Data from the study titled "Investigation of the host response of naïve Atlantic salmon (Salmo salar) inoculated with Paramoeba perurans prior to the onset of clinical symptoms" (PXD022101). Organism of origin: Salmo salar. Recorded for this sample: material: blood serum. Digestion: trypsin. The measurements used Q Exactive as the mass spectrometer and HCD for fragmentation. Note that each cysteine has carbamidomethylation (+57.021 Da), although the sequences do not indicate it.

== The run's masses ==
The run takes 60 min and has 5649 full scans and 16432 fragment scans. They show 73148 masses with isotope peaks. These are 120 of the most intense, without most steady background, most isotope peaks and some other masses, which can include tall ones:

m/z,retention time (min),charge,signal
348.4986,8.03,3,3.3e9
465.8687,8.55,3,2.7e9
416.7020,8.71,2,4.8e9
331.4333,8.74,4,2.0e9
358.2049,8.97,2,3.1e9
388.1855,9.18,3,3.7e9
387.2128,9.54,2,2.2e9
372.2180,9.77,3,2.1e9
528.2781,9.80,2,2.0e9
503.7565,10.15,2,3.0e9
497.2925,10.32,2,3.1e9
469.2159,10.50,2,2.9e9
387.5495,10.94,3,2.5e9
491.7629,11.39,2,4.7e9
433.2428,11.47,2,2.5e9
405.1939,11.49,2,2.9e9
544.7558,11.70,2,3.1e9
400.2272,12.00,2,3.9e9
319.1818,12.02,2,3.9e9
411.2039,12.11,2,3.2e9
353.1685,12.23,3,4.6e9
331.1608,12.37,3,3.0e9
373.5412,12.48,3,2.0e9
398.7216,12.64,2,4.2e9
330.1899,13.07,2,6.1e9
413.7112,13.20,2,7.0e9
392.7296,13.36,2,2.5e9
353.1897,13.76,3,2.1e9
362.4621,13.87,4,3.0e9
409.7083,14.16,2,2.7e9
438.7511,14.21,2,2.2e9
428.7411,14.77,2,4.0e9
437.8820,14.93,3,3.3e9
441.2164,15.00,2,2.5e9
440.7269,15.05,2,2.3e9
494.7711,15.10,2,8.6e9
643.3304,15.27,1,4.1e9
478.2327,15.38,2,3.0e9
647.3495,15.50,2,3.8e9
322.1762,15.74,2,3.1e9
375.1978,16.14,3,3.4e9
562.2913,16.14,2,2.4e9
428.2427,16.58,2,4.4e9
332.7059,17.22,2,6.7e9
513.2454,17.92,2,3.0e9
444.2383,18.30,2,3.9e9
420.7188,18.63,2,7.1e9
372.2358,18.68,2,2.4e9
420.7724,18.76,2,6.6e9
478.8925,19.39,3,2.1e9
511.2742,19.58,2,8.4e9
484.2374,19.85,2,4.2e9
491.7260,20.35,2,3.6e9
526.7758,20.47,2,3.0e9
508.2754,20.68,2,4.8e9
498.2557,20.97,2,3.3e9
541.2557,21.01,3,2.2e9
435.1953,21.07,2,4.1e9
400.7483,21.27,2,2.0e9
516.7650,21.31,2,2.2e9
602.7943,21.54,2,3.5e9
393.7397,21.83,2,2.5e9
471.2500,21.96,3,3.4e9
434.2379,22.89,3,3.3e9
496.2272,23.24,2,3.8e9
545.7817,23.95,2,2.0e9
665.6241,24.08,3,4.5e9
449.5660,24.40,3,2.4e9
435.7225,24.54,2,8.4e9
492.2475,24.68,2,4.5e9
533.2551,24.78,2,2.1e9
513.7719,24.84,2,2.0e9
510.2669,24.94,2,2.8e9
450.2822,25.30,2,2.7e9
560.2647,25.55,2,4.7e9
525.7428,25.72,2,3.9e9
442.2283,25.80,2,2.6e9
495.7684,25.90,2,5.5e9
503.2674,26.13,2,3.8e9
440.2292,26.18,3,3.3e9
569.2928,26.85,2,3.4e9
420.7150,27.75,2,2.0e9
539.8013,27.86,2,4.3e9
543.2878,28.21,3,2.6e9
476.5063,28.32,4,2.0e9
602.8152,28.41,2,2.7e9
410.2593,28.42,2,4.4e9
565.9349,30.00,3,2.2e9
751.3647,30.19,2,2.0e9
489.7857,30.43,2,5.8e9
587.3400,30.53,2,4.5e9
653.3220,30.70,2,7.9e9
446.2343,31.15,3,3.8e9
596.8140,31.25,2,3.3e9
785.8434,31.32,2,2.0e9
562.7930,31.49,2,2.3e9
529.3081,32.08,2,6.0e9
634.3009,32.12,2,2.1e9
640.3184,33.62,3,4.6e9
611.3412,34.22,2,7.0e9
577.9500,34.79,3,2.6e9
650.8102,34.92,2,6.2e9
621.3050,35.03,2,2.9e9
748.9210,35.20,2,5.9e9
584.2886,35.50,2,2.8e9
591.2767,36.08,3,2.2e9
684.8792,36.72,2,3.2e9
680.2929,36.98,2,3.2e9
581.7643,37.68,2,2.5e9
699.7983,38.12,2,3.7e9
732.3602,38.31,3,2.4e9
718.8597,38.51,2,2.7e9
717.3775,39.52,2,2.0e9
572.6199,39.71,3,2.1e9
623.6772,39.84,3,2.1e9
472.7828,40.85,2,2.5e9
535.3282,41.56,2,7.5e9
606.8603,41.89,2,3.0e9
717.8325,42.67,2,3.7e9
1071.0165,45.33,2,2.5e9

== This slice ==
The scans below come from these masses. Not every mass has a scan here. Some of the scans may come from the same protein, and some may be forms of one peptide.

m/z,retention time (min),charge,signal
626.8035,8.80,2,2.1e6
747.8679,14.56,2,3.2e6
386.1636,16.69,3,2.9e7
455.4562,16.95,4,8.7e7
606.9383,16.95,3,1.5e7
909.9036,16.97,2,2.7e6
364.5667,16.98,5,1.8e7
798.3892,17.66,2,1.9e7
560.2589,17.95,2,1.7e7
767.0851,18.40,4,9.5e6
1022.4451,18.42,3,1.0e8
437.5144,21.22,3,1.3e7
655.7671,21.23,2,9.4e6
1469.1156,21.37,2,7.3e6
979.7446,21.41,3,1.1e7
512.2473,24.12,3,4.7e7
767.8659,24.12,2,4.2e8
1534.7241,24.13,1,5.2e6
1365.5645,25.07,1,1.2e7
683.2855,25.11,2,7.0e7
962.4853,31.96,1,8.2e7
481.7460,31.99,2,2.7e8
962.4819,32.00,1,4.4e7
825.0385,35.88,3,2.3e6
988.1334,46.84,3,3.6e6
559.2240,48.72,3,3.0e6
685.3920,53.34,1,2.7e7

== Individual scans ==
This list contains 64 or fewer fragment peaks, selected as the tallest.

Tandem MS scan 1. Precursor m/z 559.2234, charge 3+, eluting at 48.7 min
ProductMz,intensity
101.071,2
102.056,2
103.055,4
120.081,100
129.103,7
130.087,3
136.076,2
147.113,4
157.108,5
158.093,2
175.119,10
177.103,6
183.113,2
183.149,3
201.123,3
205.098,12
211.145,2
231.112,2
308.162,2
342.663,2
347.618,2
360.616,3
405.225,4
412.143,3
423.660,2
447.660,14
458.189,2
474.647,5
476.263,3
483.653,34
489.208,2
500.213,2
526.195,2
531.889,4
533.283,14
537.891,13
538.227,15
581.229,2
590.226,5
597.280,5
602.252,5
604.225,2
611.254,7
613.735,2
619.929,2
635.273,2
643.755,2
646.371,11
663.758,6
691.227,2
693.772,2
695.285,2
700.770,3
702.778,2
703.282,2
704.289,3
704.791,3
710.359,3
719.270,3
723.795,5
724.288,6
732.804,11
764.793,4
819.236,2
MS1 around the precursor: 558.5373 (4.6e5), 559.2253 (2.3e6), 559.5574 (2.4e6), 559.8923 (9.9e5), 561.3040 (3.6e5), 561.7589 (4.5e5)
Assigned peaks:
120.081  immonium F
157.108  y1-H2O
158.093  y1-NH3
175.119  y1
177.103  a2
205.098  b2
405.225  y3-CH4SO
423.660  y7-NH3²⁺
476.263  y4-CH4SO
526.195  y9²⁺
533.283  y5-CH4SO
537.891  precursor-CH4SO³⁺
538.227  precursor-CH4SO³⁺ iso1
597.280  y5
700.770  y12²⁺
710.359  y6
764.793  y14²⁺
Ranking:
1. FGADSFGMDLGAFM[Oxidation]R and a calcium ion in place of two protons (+37.947 Da), position not fixed by the fragments, 55%
2. something else, 45%

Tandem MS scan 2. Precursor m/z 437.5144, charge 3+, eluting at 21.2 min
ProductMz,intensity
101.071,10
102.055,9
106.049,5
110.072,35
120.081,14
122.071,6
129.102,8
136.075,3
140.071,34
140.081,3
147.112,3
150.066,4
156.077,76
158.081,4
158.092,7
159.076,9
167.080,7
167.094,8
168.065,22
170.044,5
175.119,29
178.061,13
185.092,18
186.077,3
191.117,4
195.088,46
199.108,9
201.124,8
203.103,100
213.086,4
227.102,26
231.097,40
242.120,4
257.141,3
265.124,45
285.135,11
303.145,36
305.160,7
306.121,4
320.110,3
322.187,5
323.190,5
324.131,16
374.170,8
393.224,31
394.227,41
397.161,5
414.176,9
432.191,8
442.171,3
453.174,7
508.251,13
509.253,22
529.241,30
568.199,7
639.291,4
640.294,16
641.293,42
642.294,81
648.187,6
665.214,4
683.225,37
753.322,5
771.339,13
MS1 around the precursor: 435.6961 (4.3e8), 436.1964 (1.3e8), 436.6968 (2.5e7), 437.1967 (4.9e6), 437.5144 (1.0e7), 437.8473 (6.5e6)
Assigned peaks:
102.055  immonium E
110.072  immonium H
120.081  immonium F
156.077  y1
167.094  a2
195.088  b2
265.124  y4²⁺
285.135  y2-H2O
303.145  y2
306.121  b3-H2O
324.131  b3
374.170  internal PEF
414.176  y3-H2O
432.191  y3
453.174  b4
529.241  y4
568.199  b5
665.214  b6-H2O
683.225  b6
Ranking:
1. GHEEDDVPEFH, 99%

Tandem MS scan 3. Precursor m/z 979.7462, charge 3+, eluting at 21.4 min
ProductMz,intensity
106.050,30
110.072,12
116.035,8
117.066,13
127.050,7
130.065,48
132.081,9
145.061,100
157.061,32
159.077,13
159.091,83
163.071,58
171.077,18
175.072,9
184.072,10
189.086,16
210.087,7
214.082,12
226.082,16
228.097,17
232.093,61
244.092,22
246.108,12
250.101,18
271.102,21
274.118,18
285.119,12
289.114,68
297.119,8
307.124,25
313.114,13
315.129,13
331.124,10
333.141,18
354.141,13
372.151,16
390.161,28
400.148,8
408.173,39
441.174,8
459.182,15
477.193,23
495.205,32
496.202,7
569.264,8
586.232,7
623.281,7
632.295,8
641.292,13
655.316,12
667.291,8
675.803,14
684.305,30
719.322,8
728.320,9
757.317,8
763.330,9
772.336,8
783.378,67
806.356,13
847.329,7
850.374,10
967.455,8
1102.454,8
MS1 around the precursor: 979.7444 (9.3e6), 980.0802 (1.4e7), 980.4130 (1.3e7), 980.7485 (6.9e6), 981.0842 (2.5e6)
Assigned peaks:
106.050  y1
110.072  immonium H
145.061  y2-H2O
157.061  internal SS-H2O
159.077  internal GT
159.091  immonium W
163.071  y2
171.077  internal ST-H2O
175.072  internal SS
189.086  internal ST
228.097  internal TSG-H2O
232.093  y3-H2O
246.108  internal TSG
250.101  y3
274.118  internal SW
289.114  y4-H2O
307.124  y4
333.141  internal STSG
390.161  y5-H2O
408.173  y5
477.193  y6-H2O
495.205  y6
569.264  b11-H2O²⁺
641.292  b13-H2O²⁺
655.316  b6
684.305  internal PGTHYQ
728.320  b15-H2O²⁺
772.336  b16-NH3²⁺
783.378  b7
967.455  b9
Ranking:
1. VPGTHYQPSTSGSSSSSSSSSSSSWSTGSGS, 90%

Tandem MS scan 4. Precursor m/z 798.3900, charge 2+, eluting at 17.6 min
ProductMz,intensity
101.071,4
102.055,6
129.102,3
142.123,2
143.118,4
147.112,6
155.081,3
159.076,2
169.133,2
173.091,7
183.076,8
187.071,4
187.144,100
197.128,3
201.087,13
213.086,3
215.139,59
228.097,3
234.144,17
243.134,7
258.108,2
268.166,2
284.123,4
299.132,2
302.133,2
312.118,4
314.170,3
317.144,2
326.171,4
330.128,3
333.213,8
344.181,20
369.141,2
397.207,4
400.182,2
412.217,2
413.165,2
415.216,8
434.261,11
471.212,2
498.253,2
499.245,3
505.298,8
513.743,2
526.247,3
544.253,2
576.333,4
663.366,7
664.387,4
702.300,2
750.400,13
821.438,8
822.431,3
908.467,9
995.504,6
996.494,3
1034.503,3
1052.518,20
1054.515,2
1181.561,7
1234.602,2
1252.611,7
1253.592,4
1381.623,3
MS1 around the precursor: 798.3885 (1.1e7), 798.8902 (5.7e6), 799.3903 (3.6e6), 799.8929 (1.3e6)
Assigned peaks:
102.055  immonium E
129.102  y1-H2O
147.112  y1
155.081  internal AT-H2O
159.076  internal SA
173.091  internal AT
183.076  internal EA-H2O
187.071  internal EG
187.144  a2
197.128  b2-H2O
201.087  internal EA
215.139  b2
234.144  y2
243.134  internal LE
258.108  internal AEG
312.118  internal EAE-H2O
314.170  internal LEA
317.144  internal ASSA
326.171  b3-H2O
330.128  internal EAE
333.213  y3
344.181  b3
397.207  b4-H2O
415.216  b4
434.261  y4
498.253  y11²⁺
505.298  y5
526.247  b5-H2O
544.253  b5
576.333  y6
663.366  y7
750.400  y8
821.438  y9
908.467  y10
995.504  y11
1034.503  y12-H2O
1052.518  y12
1181.561  y13
1234.602  y14-H2O
1252.611  y14
Ranking:
1. TLEAEGSSASSAATVSK, 99%

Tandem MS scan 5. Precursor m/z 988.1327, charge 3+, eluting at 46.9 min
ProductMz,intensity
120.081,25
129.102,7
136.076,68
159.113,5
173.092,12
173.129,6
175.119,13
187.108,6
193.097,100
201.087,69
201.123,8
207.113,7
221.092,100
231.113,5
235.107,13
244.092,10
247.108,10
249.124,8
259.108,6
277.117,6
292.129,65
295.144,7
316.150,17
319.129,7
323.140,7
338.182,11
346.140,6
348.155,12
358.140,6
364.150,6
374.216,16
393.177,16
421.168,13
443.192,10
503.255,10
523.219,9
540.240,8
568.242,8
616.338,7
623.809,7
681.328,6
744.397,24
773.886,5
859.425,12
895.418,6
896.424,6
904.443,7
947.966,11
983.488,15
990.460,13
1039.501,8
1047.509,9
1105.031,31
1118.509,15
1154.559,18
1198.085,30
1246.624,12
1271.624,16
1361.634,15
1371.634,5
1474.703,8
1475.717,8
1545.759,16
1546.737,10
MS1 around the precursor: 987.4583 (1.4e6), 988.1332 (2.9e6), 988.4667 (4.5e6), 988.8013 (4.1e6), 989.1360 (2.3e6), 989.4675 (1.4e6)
Assigned peaks:
120.081  immonium F
136.076  immonium Y
159.113  internal SV-CO
173.092  internal AE-CO
175.119  y1
187.108  internal SV
193.097  a2
201.087  internal AE
207.113  internal YA-CO
221.092  b2
235.107  internal YA
244.092  internal DQ
249.124  internal EF-CO
259.108  internal EF-H2O
277.117  internal EF
292.129  b3
346.140  internal YAE-H2O
348.155  internal AEF
364.150  internal YAE
374.216  y3
393.177  a4
421.168  b4
503.255  y4
540.240  a5
568.242  b5
616.338  y5
623.809  y10²⁺
681.328  y11²⁺
744.397  y6
859.425  y7
904.443  y15²⁺
947.966  y16²⁺
983.488  y17²⁺
990.460  y8
1047.509  y18²⁺
1105.031  y19²⁺
1118.509  y9
1154.559  y20²⁺
1198.085  y21²⁺
1246.624  y10
1271.624  y22²⁺
1361.634  y11
1371.634  y24²⁺
1474.703  y12
1475.717  y12 iso1
1545.759  y13
Ranking:
1. GYAEFSVDQASYVALDKQMDQLEAQR, 99%

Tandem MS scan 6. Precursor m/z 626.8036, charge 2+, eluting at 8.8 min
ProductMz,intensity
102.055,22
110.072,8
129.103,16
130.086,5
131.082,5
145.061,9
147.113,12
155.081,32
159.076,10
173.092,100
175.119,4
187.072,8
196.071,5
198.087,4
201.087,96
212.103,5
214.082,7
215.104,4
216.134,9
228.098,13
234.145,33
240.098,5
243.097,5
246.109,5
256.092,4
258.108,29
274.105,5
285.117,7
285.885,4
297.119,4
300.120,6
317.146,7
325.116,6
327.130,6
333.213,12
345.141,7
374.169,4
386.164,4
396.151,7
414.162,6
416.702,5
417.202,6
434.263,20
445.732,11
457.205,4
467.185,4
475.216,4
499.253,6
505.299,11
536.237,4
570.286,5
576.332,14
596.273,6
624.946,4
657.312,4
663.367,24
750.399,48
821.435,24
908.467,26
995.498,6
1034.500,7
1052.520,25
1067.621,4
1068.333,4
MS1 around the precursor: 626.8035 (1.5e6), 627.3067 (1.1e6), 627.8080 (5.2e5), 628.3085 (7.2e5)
Against scan 4, this peptide measures about 343.17 Da lighter. The peaks in common include scan 4's y5, y6, y7, y8, y9, y10, y11 and y12. Shifted by that mass: scan 4's b5 to 201.087 (b2 here).
Assigned peaks:
102.055  immonium E
129.103  y1-H2O
130.086  y1-NH3
131.082  internal SA-CO
145.061  internal GS
147.113  y1
159.076  internal SA
173.092  a2
187.072  internal EG
201.087  b2
216.134  y2-H2O
228.098  internal SSA-H2O
234.145  y2
240.098  b3-H2O
246.109  internal SSA
256.092  internal EGS-H2O
258.108  b3
274.105  internal EGS
317.146  a4
327.130  b4-H2O
333.213  y3
345.141  b4
414.162  b5-H2O
434.263  y4
445.732  y10-H2O²⁺
505.299  y5
576.332  y6
663.367  y7
750.399  y8
821.435  y9
908.467  y10
995.498  y11
1052.520  y12
Ranking:
1. AEGSSASSAATVSK, 99%

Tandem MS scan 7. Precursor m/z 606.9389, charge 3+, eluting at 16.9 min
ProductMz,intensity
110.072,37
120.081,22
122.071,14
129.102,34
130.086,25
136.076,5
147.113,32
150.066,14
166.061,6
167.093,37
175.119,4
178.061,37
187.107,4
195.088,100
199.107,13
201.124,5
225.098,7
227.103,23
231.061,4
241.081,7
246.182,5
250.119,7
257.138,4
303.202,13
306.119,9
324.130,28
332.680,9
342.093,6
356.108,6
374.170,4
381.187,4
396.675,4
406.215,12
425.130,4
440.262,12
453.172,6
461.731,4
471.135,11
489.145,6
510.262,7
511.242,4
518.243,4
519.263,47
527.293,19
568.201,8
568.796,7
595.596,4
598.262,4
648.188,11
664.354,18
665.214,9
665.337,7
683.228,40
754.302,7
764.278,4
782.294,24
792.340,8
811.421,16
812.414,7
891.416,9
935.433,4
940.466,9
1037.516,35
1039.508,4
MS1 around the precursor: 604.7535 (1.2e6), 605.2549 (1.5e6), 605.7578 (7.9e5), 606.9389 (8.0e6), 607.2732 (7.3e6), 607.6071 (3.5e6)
Compared with scan 2, the neutral mass is about 508.27 Da heavier. Shared peaks include scan 2's b2, b3, b4, b5 and b6. Shifted by that mass, divided by the ion's charge: that scan's y1 to 664.354 (y6 here), y2 to 811.421 (y7 here), y3 to 940.466 (y8 here), y4 to 1037.516 (y9 here), y4²⁺ to 519.263 (y9²⁺ here).
Assigned peaks:
110.072  immonium H
120.081  immonium F
129.102  y1-H2O
130.086  y1-NH3
147.113  y1
167.093  a2
195.088  b2
199.107  internal PE-CO
225.098  internal HS
227.103  internal PE
231.061  internal DD
246.182  y2
303.202  y3
306.119  b3-H2O
324.130  b3
332.680  y6²⁺
374.170  internal PEF
381.187  internal SHGV
406.215  y7²⁺
440.262  y4
453.172  b4
461.731  y8-H2O²⁺
489.145  internal EEDD
510.262  y5-NH3
519.263  y9²⁺
527.293  y5
568.201  b5
568.796  y10²⁺
598.262  internal PEFHS
664.354  y6
665.214  b6-H2O
683.228  b6
754.302  a7
764.278  b7-H2O
782.294  b7
811.421  y7
940.466  y8
1037.516  y9
Ranking:
1. GHEEDDVPEFHSHGVK, 99%

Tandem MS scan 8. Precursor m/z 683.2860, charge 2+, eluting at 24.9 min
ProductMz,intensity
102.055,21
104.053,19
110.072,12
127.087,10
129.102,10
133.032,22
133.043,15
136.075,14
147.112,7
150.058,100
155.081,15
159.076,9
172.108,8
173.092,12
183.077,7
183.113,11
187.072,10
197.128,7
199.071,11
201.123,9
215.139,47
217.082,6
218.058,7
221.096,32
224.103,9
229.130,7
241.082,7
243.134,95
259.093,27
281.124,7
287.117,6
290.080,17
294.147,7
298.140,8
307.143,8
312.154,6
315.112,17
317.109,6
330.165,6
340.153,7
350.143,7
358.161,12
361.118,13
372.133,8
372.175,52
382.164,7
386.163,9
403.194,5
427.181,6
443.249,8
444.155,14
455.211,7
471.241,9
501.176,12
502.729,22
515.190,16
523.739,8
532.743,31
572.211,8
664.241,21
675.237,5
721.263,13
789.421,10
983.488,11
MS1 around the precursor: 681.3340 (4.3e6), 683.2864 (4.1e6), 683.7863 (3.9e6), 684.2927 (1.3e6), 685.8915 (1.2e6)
Assigned peaks:
102.055  immonium E
104.053  immonium M
127.087  internal GP-CO
133.043  immonium C(cam)
150.058  y1
155.081  internal GP
215.139  a2
218.058  internal GC
221.096  y2
241.082  internal EE-H2O
243.134  b2
259.093  internal EE
290.080  internal CE
315.112  internal PGC
340.153  internal EEV-H2O
358.161  internal EEV
361.118  internal CEA
372.133  internal GPGC
372.175  b3
443.249  a4
444.155  internal PGCE
471.241  b4
515.190  internal PGCEA
664.241  y6
721.263  y7
Ranking:
1. IEEVSSGPGCEAM, 99%

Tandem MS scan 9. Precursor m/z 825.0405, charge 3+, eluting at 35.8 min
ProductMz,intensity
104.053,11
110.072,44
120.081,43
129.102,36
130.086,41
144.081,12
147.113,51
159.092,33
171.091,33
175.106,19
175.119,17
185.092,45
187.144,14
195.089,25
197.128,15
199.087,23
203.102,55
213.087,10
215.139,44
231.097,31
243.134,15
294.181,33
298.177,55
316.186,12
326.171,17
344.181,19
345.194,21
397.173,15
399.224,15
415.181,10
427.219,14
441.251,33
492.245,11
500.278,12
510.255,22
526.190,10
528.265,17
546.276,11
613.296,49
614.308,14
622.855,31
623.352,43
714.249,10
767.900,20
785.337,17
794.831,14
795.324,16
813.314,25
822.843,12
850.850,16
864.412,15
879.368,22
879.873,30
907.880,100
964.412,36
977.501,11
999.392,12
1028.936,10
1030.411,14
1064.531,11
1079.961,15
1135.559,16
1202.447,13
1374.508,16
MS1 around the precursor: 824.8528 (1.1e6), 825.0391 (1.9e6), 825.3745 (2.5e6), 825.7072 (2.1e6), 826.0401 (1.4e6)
Assigned peaks:
104.053  immonium M
120.081  immonium F
129.102  y1-H2O
130.086  y1-NH3
147.113  y1
175.106  a2
185.092  b2-H2O
187.144  internal TI-CO
197.128  internal TI-H2O
203.102  b2
213.087  internal TE-H2O
215.139  internal TI
231.097  internal TE
243.134  internal EL
294.181  y2
298.177  b3-H2O
316.186  b3
326.171  internal ITE-H2O
344.181  internal ITE
399.224  b4-H2O
441.251  y3
528.265  b5-H2O
546.276  b5
613.296  y5
850.850  y19²⁺
879.368  y20²⁺
879.873  y20²⁺ iso1
907.880  y21²⁺
964.412  y22²⁺
1028.936  y23²⁺
Ranking:
1. TTITELGGGGGGGGGGMRGDGDGDFFK, 90%

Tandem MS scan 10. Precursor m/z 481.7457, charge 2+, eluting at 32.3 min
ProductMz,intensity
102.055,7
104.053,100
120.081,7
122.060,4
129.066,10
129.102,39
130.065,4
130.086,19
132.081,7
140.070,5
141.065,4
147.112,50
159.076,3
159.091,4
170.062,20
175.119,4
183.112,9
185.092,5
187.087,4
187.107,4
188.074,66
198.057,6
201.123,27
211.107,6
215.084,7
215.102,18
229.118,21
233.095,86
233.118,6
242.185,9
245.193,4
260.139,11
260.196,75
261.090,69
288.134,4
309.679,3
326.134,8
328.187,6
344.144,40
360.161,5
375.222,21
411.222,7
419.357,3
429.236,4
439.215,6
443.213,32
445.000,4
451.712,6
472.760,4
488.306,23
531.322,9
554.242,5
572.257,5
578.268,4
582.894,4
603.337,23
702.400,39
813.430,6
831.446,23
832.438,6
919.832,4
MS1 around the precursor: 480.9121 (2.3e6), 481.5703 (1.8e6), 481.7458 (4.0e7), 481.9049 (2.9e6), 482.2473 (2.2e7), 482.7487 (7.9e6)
Assigned peaks:
102.055  immonium E
104.053  immonium M
129.102  y1-H2O
130.086  y1-NH3
147.112  y1
187.107  internal VD-CO
201.123  internal EV-CO
211.107  internal EV-H2O
215.102  internal VD
229.118  internal EV
233.095  a2
242.185  y2-H2O
260.196  y2
261.090  b2
326.134  internal EVD-H2O
328.187  internal VDI
344.144  internal EVD
360.161  b3
375.222  y3
443.213  internal VDID
488.306  y4
603.337  y5
702.400  y6
813.430  y7-H2O
831.446  y7
Ranking:
1. MEVDIDIK, 99%

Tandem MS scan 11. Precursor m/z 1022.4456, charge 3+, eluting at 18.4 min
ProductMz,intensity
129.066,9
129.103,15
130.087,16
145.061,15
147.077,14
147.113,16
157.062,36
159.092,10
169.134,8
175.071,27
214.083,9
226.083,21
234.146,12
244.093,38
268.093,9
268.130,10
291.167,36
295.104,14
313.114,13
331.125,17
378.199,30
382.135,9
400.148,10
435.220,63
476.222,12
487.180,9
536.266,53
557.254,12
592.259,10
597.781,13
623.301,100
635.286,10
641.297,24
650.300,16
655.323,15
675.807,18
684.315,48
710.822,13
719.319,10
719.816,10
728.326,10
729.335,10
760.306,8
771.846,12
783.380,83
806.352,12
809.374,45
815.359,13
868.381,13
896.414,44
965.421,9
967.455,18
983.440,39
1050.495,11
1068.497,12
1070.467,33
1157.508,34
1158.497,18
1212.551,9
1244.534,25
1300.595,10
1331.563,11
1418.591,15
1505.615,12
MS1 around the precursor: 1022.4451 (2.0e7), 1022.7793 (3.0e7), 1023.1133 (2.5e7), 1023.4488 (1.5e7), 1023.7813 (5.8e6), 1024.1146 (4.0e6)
Relative to scan 3, this peptide measures about 128.10 Da heavier. The peaks in common include scan 3's b6, b7 and b9. Moved by the same mass: that scan's y1 to 234.146 (y2 here), y2 to 291.167 (y3 here), y3 to 378.199 (y4 here), y4 to 435.220 (y5 here), y5 to 536.266 (y6 here).
Assigned peaks:
129.103  y1-H2O
130.087  y1-NH3
145.061  internal SG
147.077  internal SS-CO
147.113  y1
157.062  internal SS-H2O
159.092  immonium W
169.134  a2
175.071  internal SS
234.146  y2
291.167  y3
378.199  y4
435.220  y5
536.266  y6
597.781  b12-H2O²⁺
623.301  y7
641.297  b13-H2O²⁺
650.300  b13²⁺
655.323  b6
728.326  b15-H2O²⁺
771.846  b16-H2O²⁺
783.380  b7
809.374  y8
815.359  b17-H2O²⁺
896.414  y9
965.421  y10-H2O
967.455  b9
983.440  y10
1050.495  b10-H2O
1068.497  b10
1070.467  y11
1157.508  y12
1212.551  b12
1244.534  y13
1331.563  y14
1418.591  y15
1505.615  y16
Ranking:
1. VPGTHYQPSTSGSSSSSSSSSSSSWSTGSGSK, 99%

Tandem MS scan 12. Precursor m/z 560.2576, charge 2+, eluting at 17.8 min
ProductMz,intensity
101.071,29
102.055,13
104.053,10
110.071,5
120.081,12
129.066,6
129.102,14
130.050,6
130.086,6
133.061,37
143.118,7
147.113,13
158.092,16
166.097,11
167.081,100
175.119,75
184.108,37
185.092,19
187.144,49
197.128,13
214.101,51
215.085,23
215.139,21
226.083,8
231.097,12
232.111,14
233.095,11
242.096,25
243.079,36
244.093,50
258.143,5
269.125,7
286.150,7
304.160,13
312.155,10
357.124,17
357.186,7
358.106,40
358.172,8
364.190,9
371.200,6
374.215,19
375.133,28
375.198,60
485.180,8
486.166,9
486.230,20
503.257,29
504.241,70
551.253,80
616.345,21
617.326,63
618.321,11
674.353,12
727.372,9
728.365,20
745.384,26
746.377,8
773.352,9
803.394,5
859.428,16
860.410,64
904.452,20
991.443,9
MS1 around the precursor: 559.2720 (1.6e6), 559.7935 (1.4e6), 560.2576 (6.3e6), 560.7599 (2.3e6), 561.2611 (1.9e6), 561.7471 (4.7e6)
Assigned peaks:
101.071  a1
102.055  immonium E
104.053  immonium M
158.092  y1-NH3
175.119  y1
232.111  a2
242.096  b2-H2O
243.079  b2-NH3
244.093  internal DQ
286.150  y2-H2O
304.160  y2
357.124  b3-H2O
357.186  y3-H2O
358.106  b3-NH3
358.172  y3-NH3
364.190  y6-H2O²⁺
375.133  b3
375.198  y3
485.180  b4-H2O
486.166  b4-NH3
486.230  y4-H2O
504.241  y4
551.253  precursor-H2O²⁺
617.326  y5
727.372  y6-H2O
745.384  y6
860.410  y7
991.443  y8
Ranking:
1. QMDQLEAQ[Deamidated]R, 98%

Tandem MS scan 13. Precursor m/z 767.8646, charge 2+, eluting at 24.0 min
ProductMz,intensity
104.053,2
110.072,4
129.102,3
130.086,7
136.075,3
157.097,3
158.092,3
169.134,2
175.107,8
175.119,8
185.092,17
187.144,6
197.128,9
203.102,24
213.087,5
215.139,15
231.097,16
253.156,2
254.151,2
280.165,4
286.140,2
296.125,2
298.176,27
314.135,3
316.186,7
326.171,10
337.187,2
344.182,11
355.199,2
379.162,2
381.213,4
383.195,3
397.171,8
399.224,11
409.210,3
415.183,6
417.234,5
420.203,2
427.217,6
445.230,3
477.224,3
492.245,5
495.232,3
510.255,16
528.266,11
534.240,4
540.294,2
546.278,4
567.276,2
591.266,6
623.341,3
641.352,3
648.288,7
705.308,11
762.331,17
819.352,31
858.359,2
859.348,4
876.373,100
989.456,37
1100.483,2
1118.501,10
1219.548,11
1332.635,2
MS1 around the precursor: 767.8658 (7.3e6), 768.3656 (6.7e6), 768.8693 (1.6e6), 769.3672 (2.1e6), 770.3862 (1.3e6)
Relative to scan 9, the neutral mass is about 938.39 Da lighter. Recurring here: scan 9's b2, b3 and b5. Moved by the same mass, divided by the ion's charge: scan 9's y22²⁺ to 495.232 (y13²⁺ here).
Assigned peaks:
104.053  immonium M
158.092  y1-NH3
175.107  a2
175.119  y1
185.092  b2-H2O
187.144  internal TI-CO
197.128  internal TI-H2O
203.102  b2
213.087  internal TE-H2O
215.139  internal TI
231.097  internal TE
298.176  b3-H2O
316.186  b3
326.171  internal ITE-H2O
344.182  internal ITE
399.224  b4-H2O
417.234  b4
420.203  y4
445.230  internal TITE
477.224  y5
495.232  y13²⁺
528.266  b5-H2O
534.240  y6
546.278  b5
591.266  y7
641.352  b6-H2O
648.288  y8
705.308  y9
762.331  y10
819.352  y11
859.348  y12-NH3
876.373  y12
989.456  y13
1100.483  y14-H2O
1118.501  y14
1219.548  y15
1332.635  y16
Ranking:
1. TTITELGGGGGGGGGGMR, 99%

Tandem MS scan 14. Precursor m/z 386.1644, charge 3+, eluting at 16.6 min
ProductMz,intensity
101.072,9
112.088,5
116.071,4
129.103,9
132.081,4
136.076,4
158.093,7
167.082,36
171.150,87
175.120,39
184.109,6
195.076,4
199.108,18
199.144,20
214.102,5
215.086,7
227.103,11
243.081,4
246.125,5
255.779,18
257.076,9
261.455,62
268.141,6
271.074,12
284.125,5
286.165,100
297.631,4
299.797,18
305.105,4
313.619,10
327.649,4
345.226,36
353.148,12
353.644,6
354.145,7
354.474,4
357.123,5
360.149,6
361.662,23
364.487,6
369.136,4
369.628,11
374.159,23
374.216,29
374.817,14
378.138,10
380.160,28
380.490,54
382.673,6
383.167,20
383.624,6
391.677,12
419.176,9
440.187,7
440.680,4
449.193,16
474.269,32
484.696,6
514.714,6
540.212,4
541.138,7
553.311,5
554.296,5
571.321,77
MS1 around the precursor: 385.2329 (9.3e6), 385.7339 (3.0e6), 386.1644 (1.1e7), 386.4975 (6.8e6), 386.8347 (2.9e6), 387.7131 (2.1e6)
Assigned peaks:
101.072  a1
112.088  immonium R-NH3
158.093  y1-NH3
175.120  y1
243.081  b2-NH3
299.797  y7³⁺
374.216  y3
380.160  precursor-H2O³⁺
380.490  precursor-NH3³⁺
440.187  y7-H2O²⁺
440.680  y7-NH3²⁺
449.193  y7²⁺
514.714  y8²⁺
541.138  b4
Ranking:
1. QMDQLEAQR with a potassium ion in place of a proton (+37.956 Da); the site is not settled, 35%
2. something else, 65%

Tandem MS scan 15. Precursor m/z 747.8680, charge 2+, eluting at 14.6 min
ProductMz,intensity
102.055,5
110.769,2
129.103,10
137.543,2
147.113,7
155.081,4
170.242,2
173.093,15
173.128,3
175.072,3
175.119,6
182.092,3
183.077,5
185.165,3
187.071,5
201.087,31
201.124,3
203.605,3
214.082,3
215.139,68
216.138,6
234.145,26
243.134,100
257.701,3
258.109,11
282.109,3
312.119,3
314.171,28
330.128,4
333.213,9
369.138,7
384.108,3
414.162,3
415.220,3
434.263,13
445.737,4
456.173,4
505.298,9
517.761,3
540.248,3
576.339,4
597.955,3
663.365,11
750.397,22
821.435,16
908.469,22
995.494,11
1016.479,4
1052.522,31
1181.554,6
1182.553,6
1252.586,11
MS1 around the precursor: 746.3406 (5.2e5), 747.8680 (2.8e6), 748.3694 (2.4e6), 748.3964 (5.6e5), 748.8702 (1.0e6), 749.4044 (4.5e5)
Against scan 4, the neutral mass is about 101.04 Da lighter. The peaks in common include that scan's y6, y7, y8, y9, y10, y11, y12 and y13. Moved by the same mass: that scan's b3 to 243.134 (b2 here), b4 to 314.171 (b3 here).
Assigned peaks:
102.055  immonium E
129.103  y1-H2O
147.113  y1
155.081  internal AT-H2O
173.093  internal AT
173.128  internal TV-CO
175.072  internal SS
183.077  internal EA-H2O
187.071  internal EG
201.087  internal EA
201.124  internal TV
215.139  a2
234.145  y2
243.134  b2
258.109  internal AEG
312.119  internal EAE-H2O
314.171  b3
330.128  internal EAE
333.213  y3
434.263  y4
445.737  y10-H2O²⁺
505.298  y5
517.761  y12-H2O²⁺
576.339  y6
663.365  y7
750.397  y8
821.435  y9
908.469  y10
995.494  y11
1052.522  y12
1181.554  y13
1182.553  y13 iso1
Ranking:
1. LEAEGSSASSAATVSK, 99%

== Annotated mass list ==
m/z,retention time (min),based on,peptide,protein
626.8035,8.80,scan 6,AEGSSASSAATVSK,Fibrinogen alpha chain (A0A1S3N9Y0)
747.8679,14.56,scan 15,LEAEGSSASSAATVSK,Fibrinogen alpha chain (A0A1S3N9Y0)
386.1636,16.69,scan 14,"QMDQLEAQR, carrying a potassium ion in place of a proton (+37.956 Da) at an undetermined site (only a guess)","Fibrinogen alpha chain (A0A1S3N9Y0), if the peptide is right"
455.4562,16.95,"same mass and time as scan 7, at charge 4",GHEEDDVPEFHSHGVK,Fibrinogen alpha chain (A0A1S3N9Y0)
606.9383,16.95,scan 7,GHEEDDVPEFHSHGVK,Fibrinogen alpha chain (A0A1S3N9Y0)
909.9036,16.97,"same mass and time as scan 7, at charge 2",GHEEDDVPEFHSHGVK,Fibrinogen alpha chain (A0A1S3N9Y0)
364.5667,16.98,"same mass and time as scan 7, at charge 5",GHEEDDVPEFHSHGVK,Fibrinogen alpha chain (A0A1S3N9Y0)
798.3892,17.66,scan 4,TLEAEGSSASSAATVSK,Fibrinogen alpha chain (A0A1S3N9Y0)
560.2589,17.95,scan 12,QMDQLEAQ[Deamidated]R,Fibrinogen alpha chain (A0A1S3N9Y0)
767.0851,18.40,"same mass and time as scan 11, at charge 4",VPGTHYQPSTSGSSSSSSSSSSSSWSTGSGSK,Fibrinogen alpha chain (A0A1S3N9Y0)
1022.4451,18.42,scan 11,VPGTHYQPSTSGSSSSSSSSSSSSWSTGSGSK,Fibrinogen alpha chain (A0A1S3N9Y0)
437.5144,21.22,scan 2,GHEEDDVPEFH,Fibrinogen alpha chain (A0A1S3N9Y0)
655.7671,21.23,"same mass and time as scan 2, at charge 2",GHEEDDVPEFH,Fibrinogen alpha chain (A0A1S3N9Y0)
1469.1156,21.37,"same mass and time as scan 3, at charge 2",VPGTHYQPSTSGSSSSSSSSSSSSWSTGSGS,Fibrinogen alpha chain (A0A1S3N9Y0)
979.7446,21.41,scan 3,VPGTHYQPSTSGSSSSSSSSSSSSWSTGSGS,Fibrinogen alpha chain (A0A1S3N9Y0)
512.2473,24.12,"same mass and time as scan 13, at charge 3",TTITELGGGGGGGGGGMR,Fibrinogen alpha chain (A0A1S3N9Y0)
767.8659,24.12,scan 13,TTITELGGGGGGGGGGMR,Fibrinogen alpha chain (A0A1S3N9Y0)
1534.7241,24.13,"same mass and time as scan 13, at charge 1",TTITELGGGGGGGGGGMR,Fibrinogen alpha chain (A0A1S3N9Y0)
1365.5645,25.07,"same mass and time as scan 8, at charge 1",IEEVSSGPGCEAM,Fibrinogen alpha chain (A0A1S3N9Y0)
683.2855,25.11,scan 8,IEEVSSGPGCEAM,Fibrinogen alpha chain (A0A1S3N9Y0)
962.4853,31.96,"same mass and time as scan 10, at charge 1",MEVDIDIK,Fibrinogen alpha chain (A0A1S3N9Y0)
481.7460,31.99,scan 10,MEVDIDIK,Fibrinogen alpha chain (A0A1S3N9Y0)
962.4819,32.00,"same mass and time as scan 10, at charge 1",MEVDIDIK,Fibrinogen alpha chain (A0A1S3N9Y0)
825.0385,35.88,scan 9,TTITELGGGGGGGGGGMRGDGDGDFFK,Fibrinogen alpha chain (A0A1S3N9Y0)
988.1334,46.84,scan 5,GYAEFSVDQASYVALDKQMDQLEAQR,Fibrinogen alpha chain (A0A1S3N9Y0)
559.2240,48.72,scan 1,FGADSFGMDLGAFM[Oxidation]R + a calcium ion in place of two protons (+37.947 Da) (site open) (uncertain),"Fibrinogen alpha chain (A0A1S3N9Y0), if the peptide is right"
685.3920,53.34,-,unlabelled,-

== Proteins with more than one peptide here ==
- Scans 2, 3, 4, 5, 6, 7, 8, 9, 10, 11, 12, 13 and 15: 13 peptides of Fibrinogen alpha chain (LOC106578169, A0A1S3N9Y0). These scans cover residues 166-173, 183-208, 257-305, 310-336, 385-397 and 468-483 of its 503 residues. Scans 1 and 14 may belong here too.